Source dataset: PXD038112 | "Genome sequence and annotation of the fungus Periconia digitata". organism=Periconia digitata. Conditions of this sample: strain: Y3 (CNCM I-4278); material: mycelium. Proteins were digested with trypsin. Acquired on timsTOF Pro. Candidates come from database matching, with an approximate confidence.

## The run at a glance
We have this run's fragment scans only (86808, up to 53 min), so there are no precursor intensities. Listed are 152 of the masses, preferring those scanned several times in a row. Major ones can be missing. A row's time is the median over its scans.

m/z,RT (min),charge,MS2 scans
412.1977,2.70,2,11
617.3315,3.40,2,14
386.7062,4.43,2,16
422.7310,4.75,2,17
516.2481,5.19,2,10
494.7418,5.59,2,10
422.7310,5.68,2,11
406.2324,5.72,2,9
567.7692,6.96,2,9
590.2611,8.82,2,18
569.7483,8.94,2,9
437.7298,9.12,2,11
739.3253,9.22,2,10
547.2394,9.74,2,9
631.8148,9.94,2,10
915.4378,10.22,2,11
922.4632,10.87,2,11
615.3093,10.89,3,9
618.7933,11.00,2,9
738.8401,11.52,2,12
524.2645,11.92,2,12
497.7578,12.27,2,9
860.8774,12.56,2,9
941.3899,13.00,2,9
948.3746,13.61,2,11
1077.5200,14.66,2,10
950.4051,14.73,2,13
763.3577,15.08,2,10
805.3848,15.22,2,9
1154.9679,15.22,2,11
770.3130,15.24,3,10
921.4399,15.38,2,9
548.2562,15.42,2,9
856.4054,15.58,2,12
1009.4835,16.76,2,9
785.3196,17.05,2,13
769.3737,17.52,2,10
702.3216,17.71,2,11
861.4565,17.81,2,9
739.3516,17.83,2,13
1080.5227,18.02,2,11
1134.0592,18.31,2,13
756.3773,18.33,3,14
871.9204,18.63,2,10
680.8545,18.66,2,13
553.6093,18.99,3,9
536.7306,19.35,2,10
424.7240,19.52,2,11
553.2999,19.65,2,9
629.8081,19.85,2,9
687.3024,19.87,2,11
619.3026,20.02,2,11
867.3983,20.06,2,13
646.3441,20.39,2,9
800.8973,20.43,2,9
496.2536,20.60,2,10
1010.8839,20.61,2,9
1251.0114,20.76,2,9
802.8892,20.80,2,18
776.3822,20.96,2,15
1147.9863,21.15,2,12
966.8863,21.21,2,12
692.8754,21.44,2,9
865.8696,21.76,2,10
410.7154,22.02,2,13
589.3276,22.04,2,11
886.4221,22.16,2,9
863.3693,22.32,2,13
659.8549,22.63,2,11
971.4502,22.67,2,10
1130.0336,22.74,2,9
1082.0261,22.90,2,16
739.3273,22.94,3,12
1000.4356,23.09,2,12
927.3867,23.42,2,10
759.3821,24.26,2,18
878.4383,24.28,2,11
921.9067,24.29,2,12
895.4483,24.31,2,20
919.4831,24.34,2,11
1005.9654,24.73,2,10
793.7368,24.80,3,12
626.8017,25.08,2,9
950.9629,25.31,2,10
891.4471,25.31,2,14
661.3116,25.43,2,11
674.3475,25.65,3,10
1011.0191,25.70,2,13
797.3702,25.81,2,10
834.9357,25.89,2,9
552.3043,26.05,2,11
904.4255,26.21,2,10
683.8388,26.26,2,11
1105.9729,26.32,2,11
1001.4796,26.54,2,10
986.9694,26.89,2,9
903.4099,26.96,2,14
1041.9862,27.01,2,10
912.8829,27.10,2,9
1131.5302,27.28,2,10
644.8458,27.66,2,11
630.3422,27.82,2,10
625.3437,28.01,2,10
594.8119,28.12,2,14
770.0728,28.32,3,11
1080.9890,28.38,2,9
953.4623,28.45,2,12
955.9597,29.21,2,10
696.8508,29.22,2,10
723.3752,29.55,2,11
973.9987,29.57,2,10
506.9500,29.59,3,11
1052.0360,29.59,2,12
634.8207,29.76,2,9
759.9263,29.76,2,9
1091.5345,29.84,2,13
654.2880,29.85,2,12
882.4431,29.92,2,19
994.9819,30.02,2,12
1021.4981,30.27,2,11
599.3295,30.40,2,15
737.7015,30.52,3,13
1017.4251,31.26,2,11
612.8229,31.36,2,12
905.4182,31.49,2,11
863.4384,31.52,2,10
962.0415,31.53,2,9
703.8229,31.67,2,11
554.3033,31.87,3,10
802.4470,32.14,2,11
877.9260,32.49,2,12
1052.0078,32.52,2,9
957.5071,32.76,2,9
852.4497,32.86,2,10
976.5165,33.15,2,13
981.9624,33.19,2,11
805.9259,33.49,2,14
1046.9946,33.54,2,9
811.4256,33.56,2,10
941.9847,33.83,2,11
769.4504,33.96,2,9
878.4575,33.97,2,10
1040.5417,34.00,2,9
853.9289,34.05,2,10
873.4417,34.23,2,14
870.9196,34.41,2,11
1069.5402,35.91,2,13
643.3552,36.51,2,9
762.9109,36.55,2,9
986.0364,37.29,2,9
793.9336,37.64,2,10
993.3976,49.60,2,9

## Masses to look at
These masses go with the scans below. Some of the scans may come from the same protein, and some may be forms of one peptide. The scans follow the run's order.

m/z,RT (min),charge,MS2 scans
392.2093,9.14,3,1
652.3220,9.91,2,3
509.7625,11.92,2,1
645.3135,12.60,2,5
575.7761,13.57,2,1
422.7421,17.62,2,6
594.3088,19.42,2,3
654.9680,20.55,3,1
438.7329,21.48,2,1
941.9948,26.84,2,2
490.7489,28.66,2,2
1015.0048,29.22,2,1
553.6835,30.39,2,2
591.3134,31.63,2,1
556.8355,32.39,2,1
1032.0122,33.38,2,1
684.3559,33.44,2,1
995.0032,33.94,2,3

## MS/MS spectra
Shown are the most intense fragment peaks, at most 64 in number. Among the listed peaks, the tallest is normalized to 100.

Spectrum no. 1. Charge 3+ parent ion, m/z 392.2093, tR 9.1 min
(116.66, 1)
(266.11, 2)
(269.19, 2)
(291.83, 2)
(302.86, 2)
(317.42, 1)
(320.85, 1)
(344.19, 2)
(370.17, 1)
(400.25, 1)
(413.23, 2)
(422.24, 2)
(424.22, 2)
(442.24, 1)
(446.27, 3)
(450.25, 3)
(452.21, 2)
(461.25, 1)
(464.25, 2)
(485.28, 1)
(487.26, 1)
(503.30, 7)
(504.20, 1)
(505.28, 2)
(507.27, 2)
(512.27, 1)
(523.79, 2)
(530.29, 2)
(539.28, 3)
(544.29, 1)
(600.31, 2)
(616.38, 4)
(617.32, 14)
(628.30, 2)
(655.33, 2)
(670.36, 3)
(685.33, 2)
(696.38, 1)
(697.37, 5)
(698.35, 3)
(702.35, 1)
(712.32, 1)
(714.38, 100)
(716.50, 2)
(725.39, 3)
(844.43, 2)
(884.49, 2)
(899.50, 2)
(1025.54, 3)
Proposed sequence: GAFGKPNGTVAR - 90%
From: Ribosomal protein L10e/L16 domain-containing protein (PDIGIT_LOCUS8061, A0A9W4XRL9)
Labelled peaks: y4 446.27 | y5 +G 503.30 | y6 +N 617.32 | y7 +P 714.38 | y9 +GK 899.50 | y9++ 450.25 | y10++ +F 523.79 | b5 461.25 | y5-H2O 485.28 | y6-NH3 600.31 | y7-H2O 696.38 | y7-NH3 697.37 | y8-NH3++ 413.23 | internal PNGT 370.17

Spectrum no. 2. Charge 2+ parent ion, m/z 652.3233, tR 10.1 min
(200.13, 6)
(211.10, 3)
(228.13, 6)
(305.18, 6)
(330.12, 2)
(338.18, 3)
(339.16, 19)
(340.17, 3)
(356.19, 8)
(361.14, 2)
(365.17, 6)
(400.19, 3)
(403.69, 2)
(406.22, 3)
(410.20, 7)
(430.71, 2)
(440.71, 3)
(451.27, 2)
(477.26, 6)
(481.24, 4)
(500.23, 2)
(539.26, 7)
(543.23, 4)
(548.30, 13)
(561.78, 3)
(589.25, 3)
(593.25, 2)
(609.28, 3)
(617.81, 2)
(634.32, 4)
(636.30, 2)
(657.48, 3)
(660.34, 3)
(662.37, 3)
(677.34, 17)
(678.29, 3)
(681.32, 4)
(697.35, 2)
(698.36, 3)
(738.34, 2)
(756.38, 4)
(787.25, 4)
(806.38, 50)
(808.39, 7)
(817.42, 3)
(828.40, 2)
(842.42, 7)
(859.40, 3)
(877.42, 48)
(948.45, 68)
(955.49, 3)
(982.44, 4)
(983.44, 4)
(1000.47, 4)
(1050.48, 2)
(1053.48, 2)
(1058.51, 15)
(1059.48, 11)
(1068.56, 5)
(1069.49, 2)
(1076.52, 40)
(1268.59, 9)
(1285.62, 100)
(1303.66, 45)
Proposed sequence: QVQAAEEAATSAK - 99%
From: GRIP domain-containing protein (PDIGIT_LOCUS11855, A0A9W4XV08)
Labelled peaks: y3 +SAK 305.18 | y4 +T 406.22 | y5 +A 477.26 | y6 +A 548.30 | y7 +E 677.34 | y8 +E 806.38 | y8++ 403.69 | y9 +A 877.42 | y10 +A 948.45 | y11 +Q 1076.52 | b2 +QV 228.13 | b3 +Q 356.19 | y9-H2O 859.40 | y11-H2O 1058.51 | y11-NH3 1059.48 | b2-NH3 211.10 | b3-NH3 339.16 | b4-NH3 410.20 | b7-H2O 738.34 | b10-NH3 982.44 | a2 200.13 | b10-NH3 M+1 983.44

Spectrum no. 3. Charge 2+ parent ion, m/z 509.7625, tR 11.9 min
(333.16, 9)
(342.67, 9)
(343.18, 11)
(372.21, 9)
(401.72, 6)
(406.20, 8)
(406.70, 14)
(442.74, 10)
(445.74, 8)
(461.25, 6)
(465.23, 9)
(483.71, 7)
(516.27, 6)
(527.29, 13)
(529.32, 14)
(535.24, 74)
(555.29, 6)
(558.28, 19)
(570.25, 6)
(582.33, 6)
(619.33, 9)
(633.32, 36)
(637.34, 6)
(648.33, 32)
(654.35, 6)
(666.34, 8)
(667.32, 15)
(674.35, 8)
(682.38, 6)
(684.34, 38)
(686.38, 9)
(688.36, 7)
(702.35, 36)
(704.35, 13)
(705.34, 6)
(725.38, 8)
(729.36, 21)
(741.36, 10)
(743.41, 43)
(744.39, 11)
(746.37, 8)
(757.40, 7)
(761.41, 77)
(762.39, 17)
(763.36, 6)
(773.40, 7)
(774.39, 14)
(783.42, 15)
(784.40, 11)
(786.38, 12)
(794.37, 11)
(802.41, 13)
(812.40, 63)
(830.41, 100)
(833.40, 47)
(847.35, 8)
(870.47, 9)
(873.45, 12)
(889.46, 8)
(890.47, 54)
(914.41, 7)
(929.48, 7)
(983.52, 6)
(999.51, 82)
Compared with scan 1, this peptide measures about 156.10 Da lighter. Shared peaks include that scan's b5. Moved by the same mass, divided by the ion's charge: scan 1's y7 to 558.28 (y6 here), y9 to 743.41 (y8 here), y9++ to 372.21 (y8++ here), y10++ to 445.74 (y9++ here).
Proposed sequence: GAFGKPNGTVA - 99%
From: Ribosomal protein L10e/L16 domain-containing protein (PDIGIT_LOCUS8061, A0A9W4XRL9)
Labelled peaks: y6 558.28 | y7 +K 686.38 | y8 +G 743.41 | y8++ 372.21 | y9 +F 890.47 | y9++ 445.74 | b5 461.25 | b8 +PNG 729.36 | b9 +T 830.41 | b10 +V 929.48 | y8-H2O 725.38 | y9-NH3 873.45 | b9-H2O 812.40 | b9-H2O++ 406.70 | a9 802.41

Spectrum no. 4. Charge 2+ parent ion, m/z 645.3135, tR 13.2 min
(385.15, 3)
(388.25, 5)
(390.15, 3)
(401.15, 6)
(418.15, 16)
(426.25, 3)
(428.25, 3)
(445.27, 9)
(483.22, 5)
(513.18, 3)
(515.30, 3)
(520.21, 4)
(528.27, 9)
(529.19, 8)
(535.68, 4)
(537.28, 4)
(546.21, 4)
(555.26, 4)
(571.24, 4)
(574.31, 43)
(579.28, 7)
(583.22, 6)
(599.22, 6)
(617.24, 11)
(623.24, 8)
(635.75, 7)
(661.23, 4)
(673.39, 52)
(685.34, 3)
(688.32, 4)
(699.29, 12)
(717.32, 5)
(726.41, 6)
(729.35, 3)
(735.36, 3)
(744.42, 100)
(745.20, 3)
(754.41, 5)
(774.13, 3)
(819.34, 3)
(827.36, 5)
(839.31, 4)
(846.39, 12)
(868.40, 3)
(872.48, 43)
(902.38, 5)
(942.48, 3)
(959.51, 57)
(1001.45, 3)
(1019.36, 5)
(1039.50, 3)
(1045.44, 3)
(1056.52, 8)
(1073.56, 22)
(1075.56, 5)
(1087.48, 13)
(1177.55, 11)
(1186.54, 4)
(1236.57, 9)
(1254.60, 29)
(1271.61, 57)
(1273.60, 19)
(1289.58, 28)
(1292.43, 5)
Proposed sequence: DTNSQAVEGLQK - 99%
From: GRIP domain-containing protein (PDIGIT_LOCUS11855, A0A9W4XV08)
Labelled peaks: y3 +LQK 388.25 | y4 +G 445.27 | y5 +E 574.31 | y6 +V 673.39 | y7 +A 744.42 | y8 +Q 872.48 | y9 +S 959.51 | y10 +N 1073.56 | y10++ 537.28 | b4 418.15 | b5 +Q 546.21 | b6 +A 617.24 | b9 +VEG 902.38 | y4-NH3 428.25 | y7-H2O 726.41 | y9-NH3 942.48 | y10-NH3 1056.52 | y10-H2O++ 528.27 | y11-NH3++ 579.28 | b5-NH3 529.19 | b7-NH3 699.29 | b8-H2O 827.36

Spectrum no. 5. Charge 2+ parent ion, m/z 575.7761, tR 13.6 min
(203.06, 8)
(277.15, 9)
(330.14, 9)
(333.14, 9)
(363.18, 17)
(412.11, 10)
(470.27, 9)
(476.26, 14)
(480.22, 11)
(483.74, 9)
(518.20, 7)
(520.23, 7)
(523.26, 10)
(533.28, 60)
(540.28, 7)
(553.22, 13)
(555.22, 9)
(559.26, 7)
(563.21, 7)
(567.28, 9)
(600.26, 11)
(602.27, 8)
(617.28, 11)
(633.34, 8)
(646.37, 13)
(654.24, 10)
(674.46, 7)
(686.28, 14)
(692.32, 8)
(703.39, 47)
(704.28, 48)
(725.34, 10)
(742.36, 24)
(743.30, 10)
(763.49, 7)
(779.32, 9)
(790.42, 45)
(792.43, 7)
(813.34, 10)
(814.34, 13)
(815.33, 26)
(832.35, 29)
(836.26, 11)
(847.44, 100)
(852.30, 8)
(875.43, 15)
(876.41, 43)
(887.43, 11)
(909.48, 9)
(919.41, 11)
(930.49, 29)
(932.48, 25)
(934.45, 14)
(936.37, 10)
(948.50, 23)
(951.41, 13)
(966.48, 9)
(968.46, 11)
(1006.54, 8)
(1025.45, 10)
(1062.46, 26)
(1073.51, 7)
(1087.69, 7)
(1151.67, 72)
Proposed sequence: SDTGSGLGISEK - 99%
From: GRIP domain-containing protein (PDIGIT_LOCUS11855, A0A9W4XV08)
Labelled peaks: y3 +SEK 363.18 | y4 +I 476.26 | y5 +G 533.28 | y6 +L 646.37 | y7 +G 703.39 | y8 +S 790.42 | y9 +G 847.44 | y10 +T 948.50 | b2 +SD 203.06 | y10-H2O 930.49 | y11-H2O++ 523.26 | b7-H2O 600.26

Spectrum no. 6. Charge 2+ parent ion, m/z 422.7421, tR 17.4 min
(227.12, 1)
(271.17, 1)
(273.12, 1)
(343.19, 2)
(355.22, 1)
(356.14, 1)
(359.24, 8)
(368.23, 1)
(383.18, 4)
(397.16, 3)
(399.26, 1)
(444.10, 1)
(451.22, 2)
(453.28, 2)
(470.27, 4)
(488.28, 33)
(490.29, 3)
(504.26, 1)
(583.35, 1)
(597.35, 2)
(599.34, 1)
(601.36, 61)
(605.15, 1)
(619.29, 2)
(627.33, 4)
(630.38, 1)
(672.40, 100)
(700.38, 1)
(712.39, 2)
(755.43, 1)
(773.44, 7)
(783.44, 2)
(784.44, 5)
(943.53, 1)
Proposed sequence: ATALEALR - 99%
From: Ribosomal protein L10e/L16 domain-containing protein (PDIGIT_LOCUS8061, A0A9W4XRL9)
Labelled peaks: y3 +ALR 359.24 | y4 +E 488.28 | y5 +L 601.36 | y6 +A 672.40 | y7 +T 773.44 | y2-NH3 271.17 | y4-H2O 470.27 | y5-H2O 583.35

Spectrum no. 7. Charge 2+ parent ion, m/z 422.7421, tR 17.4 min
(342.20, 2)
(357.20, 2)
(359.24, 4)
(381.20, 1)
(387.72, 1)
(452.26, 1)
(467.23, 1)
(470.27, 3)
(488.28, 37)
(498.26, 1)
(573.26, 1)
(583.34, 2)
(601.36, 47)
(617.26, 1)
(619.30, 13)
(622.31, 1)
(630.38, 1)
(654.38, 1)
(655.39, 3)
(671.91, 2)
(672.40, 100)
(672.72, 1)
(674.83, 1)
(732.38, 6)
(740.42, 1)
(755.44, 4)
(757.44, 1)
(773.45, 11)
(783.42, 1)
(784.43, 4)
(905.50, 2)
Same precursor as scan 6 and at about the same time. The peaks in common include that scan's y3, y4, y5, y6 and y7.
Proposed sequence: ATALEALR - 99%
From: Ribosomal protein L10e/L16 domain-containing protein (PDIGIT_LOCUS8061, A0A9W4XRL9)
Labelled peaks: y3 +ALR 359.24 | y4 +E 488.28 | y5 +L 601.36 | y6 +A 672.40 | y7 +T 773.45 | y4-H2O 470.27 | y7-H2O 755.44

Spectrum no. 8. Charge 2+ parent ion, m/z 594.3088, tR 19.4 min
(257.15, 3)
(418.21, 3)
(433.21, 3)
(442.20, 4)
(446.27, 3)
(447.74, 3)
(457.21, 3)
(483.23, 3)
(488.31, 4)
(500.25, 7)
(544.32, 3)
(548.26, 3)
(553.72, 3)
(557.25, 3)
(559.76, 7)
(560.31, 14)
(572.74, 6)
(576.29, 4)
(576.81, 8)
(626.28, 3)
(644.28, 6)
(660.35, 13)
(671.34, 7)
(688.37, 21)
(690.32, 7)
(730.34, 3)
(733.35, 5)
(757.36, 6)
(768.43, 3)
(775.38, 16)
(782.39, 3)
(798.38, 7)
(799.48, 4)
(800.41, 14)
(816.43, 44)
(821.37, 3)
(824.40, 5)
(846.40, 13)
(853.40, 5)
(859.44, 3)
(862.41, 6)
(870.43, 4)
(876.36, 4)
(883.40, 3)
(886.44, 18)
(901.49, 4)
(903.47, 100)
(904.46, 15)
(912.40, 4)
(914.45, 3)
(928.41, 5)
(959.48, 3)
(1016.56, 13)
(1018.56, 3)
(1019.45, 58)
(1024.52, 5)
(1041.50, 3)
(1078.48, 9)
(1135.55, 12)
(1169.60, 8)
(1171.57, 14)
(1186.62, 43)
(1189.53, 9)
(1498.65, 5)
Proposed sequence: GNLSQQNWIK - 99%
From: GRIP domain-containing protein (PDIGIT_LOCUS11855, A0A9W4XV08)
Labelled peaks: y3 +WIK 446.27 | y4 +N 560.31 | y5 +Q 688.37 | y6 +Q 816.43 | y7 +S 903.47 | y8 +L 1016.56 | b5 500.25 | b8 +QNW 928.41 | b9 +I 1041.50 | y5-NH3 671.34 | y7-NH3 886.44 | b5-NH3 483.23

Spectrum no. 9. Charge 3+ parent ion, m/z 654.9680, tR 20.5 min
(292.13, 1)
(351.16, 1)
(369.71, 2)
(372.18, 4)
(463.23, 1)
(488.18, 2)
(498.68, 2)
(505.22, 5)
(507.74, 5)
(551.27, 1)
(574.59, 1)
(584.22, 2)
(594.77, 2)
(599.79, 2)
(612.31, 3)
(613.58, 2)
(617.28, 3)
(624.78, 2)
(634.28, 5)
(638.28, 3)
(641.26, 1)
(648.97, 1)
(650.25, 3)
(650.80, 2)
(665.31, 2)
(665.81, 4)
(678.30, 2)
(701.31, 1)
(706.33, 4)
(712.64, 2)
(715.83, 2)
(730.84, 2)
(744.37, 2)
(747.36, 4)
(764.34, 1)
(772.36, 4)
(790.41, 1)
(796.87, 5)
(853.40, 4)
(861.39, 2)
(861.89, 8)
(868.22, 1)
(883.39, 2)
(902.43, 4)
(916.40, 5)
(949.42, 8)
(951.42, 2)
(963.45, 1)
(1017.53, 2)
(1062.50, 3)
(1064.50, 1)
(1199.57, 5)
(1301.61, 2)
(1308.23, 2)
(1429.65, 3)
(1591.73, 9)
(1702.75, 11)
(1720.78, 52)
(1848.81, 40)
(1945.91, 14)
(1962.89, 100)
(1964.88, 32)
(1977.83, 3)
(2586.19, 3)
Proposed sequence: IEEYQTHISDLEESNR - 99%
From: GRIP domain-containing protein (PDIGIT_LOCUS11855, A0A9W4XV08)
Labelled peaks: y5 634.28 | y6 +L 747.36 | y8 +SD 949.42 | y9 +I 1062.50 | y10 +H 1199.57 | y11++ +T 650.80 | y13 +YQ 1591.73 | y14 +E 1720.78 | y15+++ +E 617.28 | b3 +IEE 372.18 | b6 +YQT 764.34 | b8++ +HI 507.74 | b9++ +S 551.27 | b11++ +DL 665.31 | y12-NH3++ 706.33 | y14-H2O 1702.75 | y15-H2O++ 916.40 | b7-H2O 883.39 | parent-H2O+++ 648.97 | parent 1962.89

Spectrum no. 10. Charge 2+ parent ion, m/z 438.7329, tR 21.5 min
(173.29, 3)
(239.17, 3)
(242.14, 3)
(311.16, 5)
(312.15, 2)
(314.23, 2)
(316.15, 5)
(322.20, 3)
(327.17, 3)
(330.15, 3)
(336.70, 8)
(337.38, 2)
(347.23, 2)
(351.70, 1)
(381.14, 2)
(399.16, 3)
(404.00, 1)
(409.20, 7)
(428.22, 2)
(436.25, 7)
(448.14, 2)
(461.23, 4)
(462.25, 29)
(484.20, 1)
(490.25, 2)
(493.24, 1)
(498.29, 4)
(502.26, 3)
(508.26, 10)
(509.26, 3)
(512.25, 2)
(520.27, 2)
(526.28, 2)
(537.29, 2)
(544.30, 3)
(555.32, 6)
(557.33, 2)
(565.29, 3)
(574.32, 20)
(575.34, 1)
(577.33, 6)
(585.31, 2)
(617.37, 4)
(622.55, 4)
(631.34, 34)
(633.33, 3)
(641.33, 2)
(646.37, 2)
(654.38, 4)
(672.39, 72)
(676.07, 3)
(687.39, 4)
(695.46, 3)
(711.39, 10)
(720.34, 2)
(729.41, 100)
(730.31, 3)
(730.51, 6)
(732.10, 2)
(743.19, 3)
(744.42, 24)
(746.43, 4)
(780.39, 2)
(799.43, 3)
Proposed sequence: FGPIDTVK - 90%
From: RRM domain-containing protein (PDIGIT_LOCUS10392, A0A9W4XX87)
Labelled peaks: y3 +TVK 347.23 | y4 +D 462.25 | y5 +I 575.34 | y6 +P 672.39 | y6++ 336.70 | y7 +G 729.41 | y5-H2O 557.33 | y6-H2O 654.38 | y7-H2O 711.39 | b5-H2O 512.25

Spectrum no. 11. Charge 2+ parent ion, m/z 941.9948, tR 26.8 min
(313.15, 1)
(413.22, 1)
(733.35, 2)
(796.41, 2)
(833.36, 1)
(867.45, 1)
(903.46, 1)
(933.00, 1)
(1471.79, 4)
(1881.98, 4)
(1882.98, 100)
Proposed sequence: PSQVPTSVALAVQQSGASR - 90%
From: RRM domain-containing protein (PDIGIT_LOCUS10392, A0A9W4XX87)
Labelled peaks: y7 733.35 | y9 +AV 903.46 | y15 1471.79 | b3 +PSQ 313.15 | b8 796.41 | b9 +A 867.45 | parent-H2O++ 933.00 | parent 1882.98

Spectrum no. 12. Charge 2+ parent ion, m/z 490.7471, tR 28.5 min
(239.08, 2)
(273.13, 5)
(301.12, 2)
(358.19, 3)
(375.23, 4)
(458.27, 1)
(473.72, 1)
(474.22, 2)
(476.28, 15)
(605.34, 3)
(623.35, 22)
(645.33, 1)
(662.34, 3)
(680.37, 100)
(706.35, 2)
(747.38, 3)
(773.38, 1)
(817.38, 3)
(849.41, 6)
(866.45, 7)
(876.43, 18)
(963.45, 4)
Proposed sequence: NWGFTSLR - 99%
From: Ribosomal protein L10e/L16 domain-containing protein (PDIGIT_LOCUS8061, A0A9W4XRL9)
Labelled peaks: y3 +SLR 375.23 | y4 +T 476.28 | y5 +F 623.35 | y6 +G 680.37 | y7 +W 866.45 | b2 +NW 301.12 | y4-H2O 458.27 | y5-H2O 605.34 | y7-NH3 849.41 | a2 273.13

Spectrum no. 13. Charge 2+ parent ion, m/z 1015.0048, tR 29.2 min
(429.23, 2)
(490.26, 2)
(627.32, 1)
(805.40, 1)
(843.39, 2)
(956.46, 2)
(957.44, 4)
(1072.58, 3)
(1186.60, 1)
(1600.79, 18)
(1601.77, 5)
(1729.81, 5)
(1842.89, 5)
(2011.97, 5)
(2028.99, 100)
Proposed sequence: SVLEPTSENPVADSIASNAK - 90%
From: Acetyl-coenzyme A transporter 1 (PDIGIT_LOCUS9909, A0A9W4UHT1)
Labelled peaks: y5 490.26 | y8 +DSI 805.40 | y11 +PVA 1072.58 | y12 +N 1186.60 | y16 1600.79 | y17 +E 1729.81 | y18 +L 1842.89 | b4 429.23 | b6 +PT 627.32 | b8 +SE 843.39 | b9 +N 957.44 | parent 2028.99

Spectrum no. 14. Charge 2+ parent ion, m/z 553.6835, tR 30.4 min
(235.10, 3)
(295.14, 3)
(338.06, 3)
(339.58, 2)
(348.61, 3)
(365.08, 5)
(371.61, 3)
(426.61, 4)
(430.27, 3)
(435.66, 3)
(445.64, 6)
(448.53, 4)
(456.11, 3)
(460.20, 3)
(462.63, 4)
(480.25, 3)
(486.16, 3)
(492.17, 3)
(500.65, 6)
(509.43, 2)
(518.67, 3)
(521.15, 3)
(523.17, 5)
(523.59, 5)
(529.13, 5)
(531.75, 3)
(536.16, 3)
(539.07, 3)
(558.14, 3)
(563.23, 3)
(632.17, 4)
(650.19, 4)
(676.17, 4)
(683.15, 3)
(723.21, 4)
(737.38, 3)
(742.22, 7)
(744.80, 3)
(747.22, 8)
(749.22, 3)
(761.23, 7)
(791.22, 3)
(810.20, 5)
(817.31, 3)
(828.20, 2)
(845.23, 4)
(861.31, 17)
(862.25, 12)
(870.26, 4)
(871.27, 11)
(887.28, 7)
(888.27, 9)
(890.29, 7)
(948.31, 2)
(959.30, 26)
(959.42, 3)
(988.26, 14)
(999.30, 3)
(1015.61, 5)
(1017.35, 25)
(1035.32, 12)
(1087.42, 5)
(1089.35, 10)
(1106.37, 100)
Proposed sequence: FPDAFEQEA + an iron(III) ion in place of three protons (+52.911 Da) (site open) - 90%
From: Ribosomal protein L10e/L16 domain-containing protein (PDIGIT_LOCUS8061, A0A9W4XRL9)
Labelled peaks: y5 676.17 | y6 +A 747.22 | y7 +D 862.25 | y8 +P 959.30 | b7 888.27 | y7-NH3 845.23 | b6-H2O 742.22 | b7-H2O 870.26 | b7-NH3 871.27 | b8-H2O 999.30 | parent 1106.37

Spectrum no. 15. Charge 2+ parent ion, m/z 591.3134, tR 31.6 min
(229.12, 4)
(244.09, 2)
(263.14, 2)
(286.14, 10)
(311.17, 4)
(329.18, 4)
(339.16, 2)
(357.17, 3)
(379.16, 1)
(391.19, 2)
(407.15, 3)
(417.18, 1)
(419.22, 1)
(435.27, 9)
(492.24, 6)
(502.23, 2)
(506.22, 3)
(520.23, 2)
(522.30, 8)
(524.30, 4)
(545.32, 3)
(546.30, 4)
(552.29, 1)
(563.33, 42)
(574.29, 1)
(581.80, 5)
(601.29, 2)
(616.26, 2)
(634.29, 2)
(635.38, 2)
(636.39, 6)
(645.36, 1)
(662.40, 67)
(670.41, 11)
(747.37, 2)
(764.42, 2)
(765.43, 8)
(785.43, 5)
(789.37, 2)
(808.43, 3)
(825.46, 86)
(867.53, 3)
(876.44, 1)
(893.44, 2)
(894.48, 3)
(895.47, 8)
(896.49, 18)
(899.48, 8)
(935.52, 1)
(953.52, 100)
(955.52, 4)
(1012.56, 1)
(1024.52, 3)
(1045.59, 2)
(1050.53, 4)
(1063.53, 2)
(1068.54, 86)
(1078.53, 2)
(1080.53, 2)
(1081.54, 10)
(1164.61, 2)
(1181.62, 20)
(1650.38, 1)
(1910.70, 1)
Proposed sequence: IDGAYVQFLR - 99%
From: Ribosomal protein L10e/L16 domain-containing protein (PDIGIT_LOCUS8061, A0A9W4XRL9)
Labelled peaks: y3 +FLR 435.27 | y4 +Q 563.33 | y5 +V 662.40 | y6 +Y 825.46 | y7 +A 896.49 | y8 +G 953.52 | y9 +D 1068.54 | b2 +ID 229.12 | b3 +G 286.14 | b4 +A 357.17 | b5 +Y 520.23 | b7 +VQ 747.37 | y4-H2O 545.32 | y4-NH3 546.30 | y5-NH3 645.36 | y6-NH3 808.43 | y9-H2O 1050.53 | b4-H2O 339.16 | b5-H2O 502.23 | b6-H2O 601.29 | a4 329.18 | a5 492.24 | internal DGA 244.09 | internal DGAY 407.15
Likely also present: LGLNDPIDVVK, charge 2, m/z 591.83; its peaks: y6 670.41 | y7 785.43 | y8 899.48 | y9 1012.56

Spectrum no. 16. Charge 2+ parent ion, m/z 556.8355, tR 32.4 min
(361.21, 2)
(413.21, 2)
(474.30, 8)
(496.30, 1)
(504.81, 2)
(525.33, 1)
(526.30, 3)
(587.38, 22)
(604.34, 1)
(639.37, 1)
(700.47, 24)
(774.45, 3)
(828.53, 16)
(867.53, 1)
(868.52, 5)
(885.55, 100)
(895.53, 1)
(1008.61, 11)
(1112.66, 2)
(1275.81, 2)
Proposed sequence: NIGQIILSVR - 99%
From: Ribosomal protein L10e/L16 domain-containing protein (PDIGIT_LOCUS8061, A0A9W4XRL9)
Labelled peaks: y3 +SVR 361.21 | y4 +L 474.30 | y5 +I 587.38 | y6 +I 700.47 | y7 +Q 828.53 | y8 +G 885.55 | b4 413.21 | b5 +I 526.30 | b6 +I 639.37 | y8-H2O 867.53 | y8-NH3 868.52

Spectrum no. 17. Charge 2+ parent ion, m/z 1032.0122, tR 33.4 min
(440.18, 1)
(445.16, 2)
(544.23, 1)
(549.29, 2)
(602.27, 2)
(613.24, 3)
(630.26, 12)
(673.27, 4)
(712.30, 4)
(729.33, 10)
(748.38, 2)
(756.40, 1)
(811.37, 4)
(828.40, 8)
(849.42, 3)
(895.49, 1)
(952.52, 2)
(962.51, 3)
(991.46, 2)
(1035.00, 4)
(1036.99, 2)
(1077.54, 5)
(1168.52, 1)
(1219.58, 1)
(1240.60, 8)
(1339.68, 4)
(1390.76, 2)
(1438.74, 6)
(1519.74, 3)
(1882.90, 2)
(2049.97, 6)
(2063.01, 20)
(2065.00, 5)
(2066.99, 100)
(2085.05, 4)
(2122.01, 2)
Proposed sequence: DDVDVEPIDIGPPAAAAAAQK - 90%
From: Transcription elongation factor Eaf N-terminal domain-containing protein (PDIGIT_LOCUS7242, A0A9W4XJS5)
Labelled peaks: y10 895.49 | y11 +G 952.52 | y15 1390.76 | b4 445.16 | b5 +V 544.23 | b6 +E 673.27 | b11 1168.52 | parent 2063.01

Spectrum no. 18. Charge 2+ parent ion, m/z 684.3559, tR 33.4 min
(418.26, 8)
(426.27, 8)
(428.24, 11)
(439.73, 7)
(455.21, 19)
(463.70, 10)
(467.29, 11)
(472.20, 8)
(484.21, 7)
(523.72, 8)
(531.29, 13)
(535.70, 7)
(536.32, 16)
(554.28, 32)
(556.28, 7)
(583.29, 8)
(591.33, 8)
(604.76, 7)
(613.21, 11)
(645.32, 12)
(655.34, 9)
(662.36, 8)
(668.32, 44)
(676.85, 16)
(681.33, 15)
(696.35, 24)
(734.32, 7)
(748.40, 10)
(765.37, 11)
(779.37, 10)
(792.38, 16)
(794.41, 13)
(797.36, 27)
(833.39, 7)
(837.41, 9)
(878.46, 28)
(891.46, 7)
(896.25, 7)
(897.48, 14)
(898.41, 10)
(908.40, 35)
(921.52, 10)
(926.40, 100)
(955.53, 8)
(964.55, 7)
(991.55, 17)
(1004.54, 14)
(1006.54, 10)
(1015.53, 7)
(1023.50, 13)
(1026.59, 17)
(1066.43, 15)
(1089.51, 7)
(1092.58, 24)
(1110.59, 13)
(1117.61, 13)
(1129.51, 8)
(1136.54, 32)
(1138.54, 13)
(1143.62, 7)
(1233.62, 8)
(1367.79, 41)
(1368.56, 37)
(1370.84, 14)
Proposed sequence: SYILVFDPASQK - 85%
From: Transcription elongation factor Eaf N-terminal domain-containing protein (PDIGIT_LOCUS7242, A0A9W4XJS5)
Labelled peaks: y6 645.32 | y7 +F 792.38 | y8 +V 891.46 | y9 +L 1004.54 | y10 +I 1117.61 | b9 1006.54

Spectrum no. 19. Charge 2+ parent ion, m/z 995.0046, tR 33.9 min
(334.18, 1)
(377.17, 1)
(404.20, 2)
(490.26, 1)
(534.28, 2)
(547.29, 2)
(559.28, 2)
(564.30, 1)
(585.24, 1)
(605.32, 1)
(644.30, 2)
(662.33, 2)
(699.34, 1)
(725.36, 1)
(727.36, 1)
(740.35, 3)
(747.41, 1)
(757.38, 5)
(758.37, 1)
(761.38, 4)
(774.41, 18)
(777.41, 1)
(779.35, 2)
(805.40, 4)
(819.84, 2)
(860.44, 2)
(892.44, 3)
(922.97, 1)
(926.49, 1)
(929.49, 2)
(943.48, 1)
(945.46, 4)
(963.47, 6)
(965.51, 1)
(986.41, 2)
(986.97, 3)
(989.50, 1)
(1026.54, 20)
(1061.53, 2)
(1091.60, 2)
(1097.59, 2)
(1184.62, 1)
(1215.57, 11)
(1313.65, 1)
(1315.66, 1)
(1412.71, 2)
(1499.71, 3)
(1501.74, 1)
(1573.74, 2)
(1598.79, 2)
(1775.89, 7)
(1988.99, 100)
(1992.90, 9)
Proposed sequence: NVYLGNLPEEVSEQELR - 90%
From: RRM domain-containing protein (PDIGIT_LOCUS10392, A0A9W4XX87)
Labelled peaks: y6 761.38 | y7 +V 860.44 | y8 +E 989.50 | y10 +PE 1215.57 | y13 +GNL 1499.71 | y15 +YL 1775.89 | b4 490.26 | b5 +G 547.29 | b7 +NL 774.41 | b12 1315.66 | b6-NH3 644.30 | b7-NH3 757.38 | parent 1988.99

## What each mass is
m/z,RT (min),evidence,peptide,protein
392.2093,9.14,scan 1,GAFGKPNGTVAR,Ribosomal protein L10e/L16 domain-containing protein (A0A9W4XRL9)
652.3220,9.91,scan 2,QVQAAEEAATSAK,GRIP domain-containing protein (A0A9W4XV08)
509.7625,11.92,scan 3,GAFGKPNGTVA,Ribosomal protein L10e/L16 domain-containing protein (A0A9W4XRL9)
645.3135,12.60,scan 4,DTNSQAVEGLQK,GRIP domain-containing protein (A0A9W4XV08)
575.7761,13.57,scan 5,SDTGSGLGISEK,GRIP domain-containing protein (A0A9W4XV08)
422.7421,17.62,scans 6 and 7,ATALEALR,Ribosomal protein L10e/L16 domain-containing protein (A0A9W4XRL9)
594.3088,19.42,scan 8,GNLSQQNWIK,GRIP domain-containing protein (A0A9W4XV08)
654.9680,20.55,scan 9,IEEYQTHISDLEESNR,GRIP domain-containing protein (A0A9W4XV08)
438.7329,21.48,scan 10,FGPIDTVK,RRM domain-containing protein (A0A9W4XX87)
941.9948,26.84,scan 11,PSQVPTSVALAVQQSGASR,RRM domain-containing protein (A0A9W4XX87)
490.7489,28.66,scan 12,NWGFTSLR,Ribosomal protein L10e/L16 domain-containing protein (A0A9W4XRL9)
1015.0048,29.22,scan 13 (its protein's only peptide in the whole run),SVLEPTSENPVADSIASNAK,Acetyl-coenzyme A transporter 1 (A0A9W4UHT1) (rests on one peptide)
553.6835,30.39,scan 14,FPDAFEQEA with an iron(III) ion in place of three protons (+52.911 Da) (unlocalised),Ribosomal protein L10e/L16 domain-containing protein (A0A9W4XRL9)
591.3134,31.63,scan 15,IDGAYVQFLR,Ribosomal protein L10e/L16 domain-containing protein (A0A9W4XRL9)
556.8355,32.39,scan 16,NIGQIILSVR,Ribosomal protein L10e/L16 domain-containing protein (A0A9W4XRL9)
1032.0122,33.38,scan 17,DDVDVEPIDIGPPAAAAAAQK,Transcription elongation factor Eaf N-terminal domain-containing protein (A0A9W4XJS5)
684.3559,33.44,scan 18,SYILVFDPASQK,Transcription elongation factor Eaf N-terminal domain-containing protein (A0A9W4XJS5)
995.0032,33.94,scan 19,NVYLGNLPEEVSEQELR,RRM domain-containing protein (A0A9W4XX87)

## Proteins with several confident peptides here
- Scans 1, 3, 6, 7, 12, 14, 15 and 16: 7 peptides of Ribosomal protein L10e/L16 domain-containing protein (PDIGIT_LOCUS8061, A0A9W4XRL9). These scans cover residues 16-27, 29-38, 45-52, 69-76, 91-100 and 112-120 of its 120 residues.
- Scans 2, 4, 5, 8 and 9: 5 peptides of GRIP domain-containing protein (PDIGIT_LOCUS11855, A0A9W4XV08). These scans cover residues 207-222, 256-265, 331-342, 372-384 and 563-574 of its 574 residues.
- Scans 10, 11 and 19: 3 peptides of RRM domain-containing protein (PDIGIT_LOCUS10392, A0A9W4XX87). These scans cover residues 270-305 and 311-318 of its 823 residues.
- Scans 17 and 18: 2 peptides of Transcription elongation factor Eaf N-terminal domain-containing protein (PDIGIT_LOCUS7242, A0A9W4XJS5). These scans cover residues 90-101 and 481-501 of its 550 residues.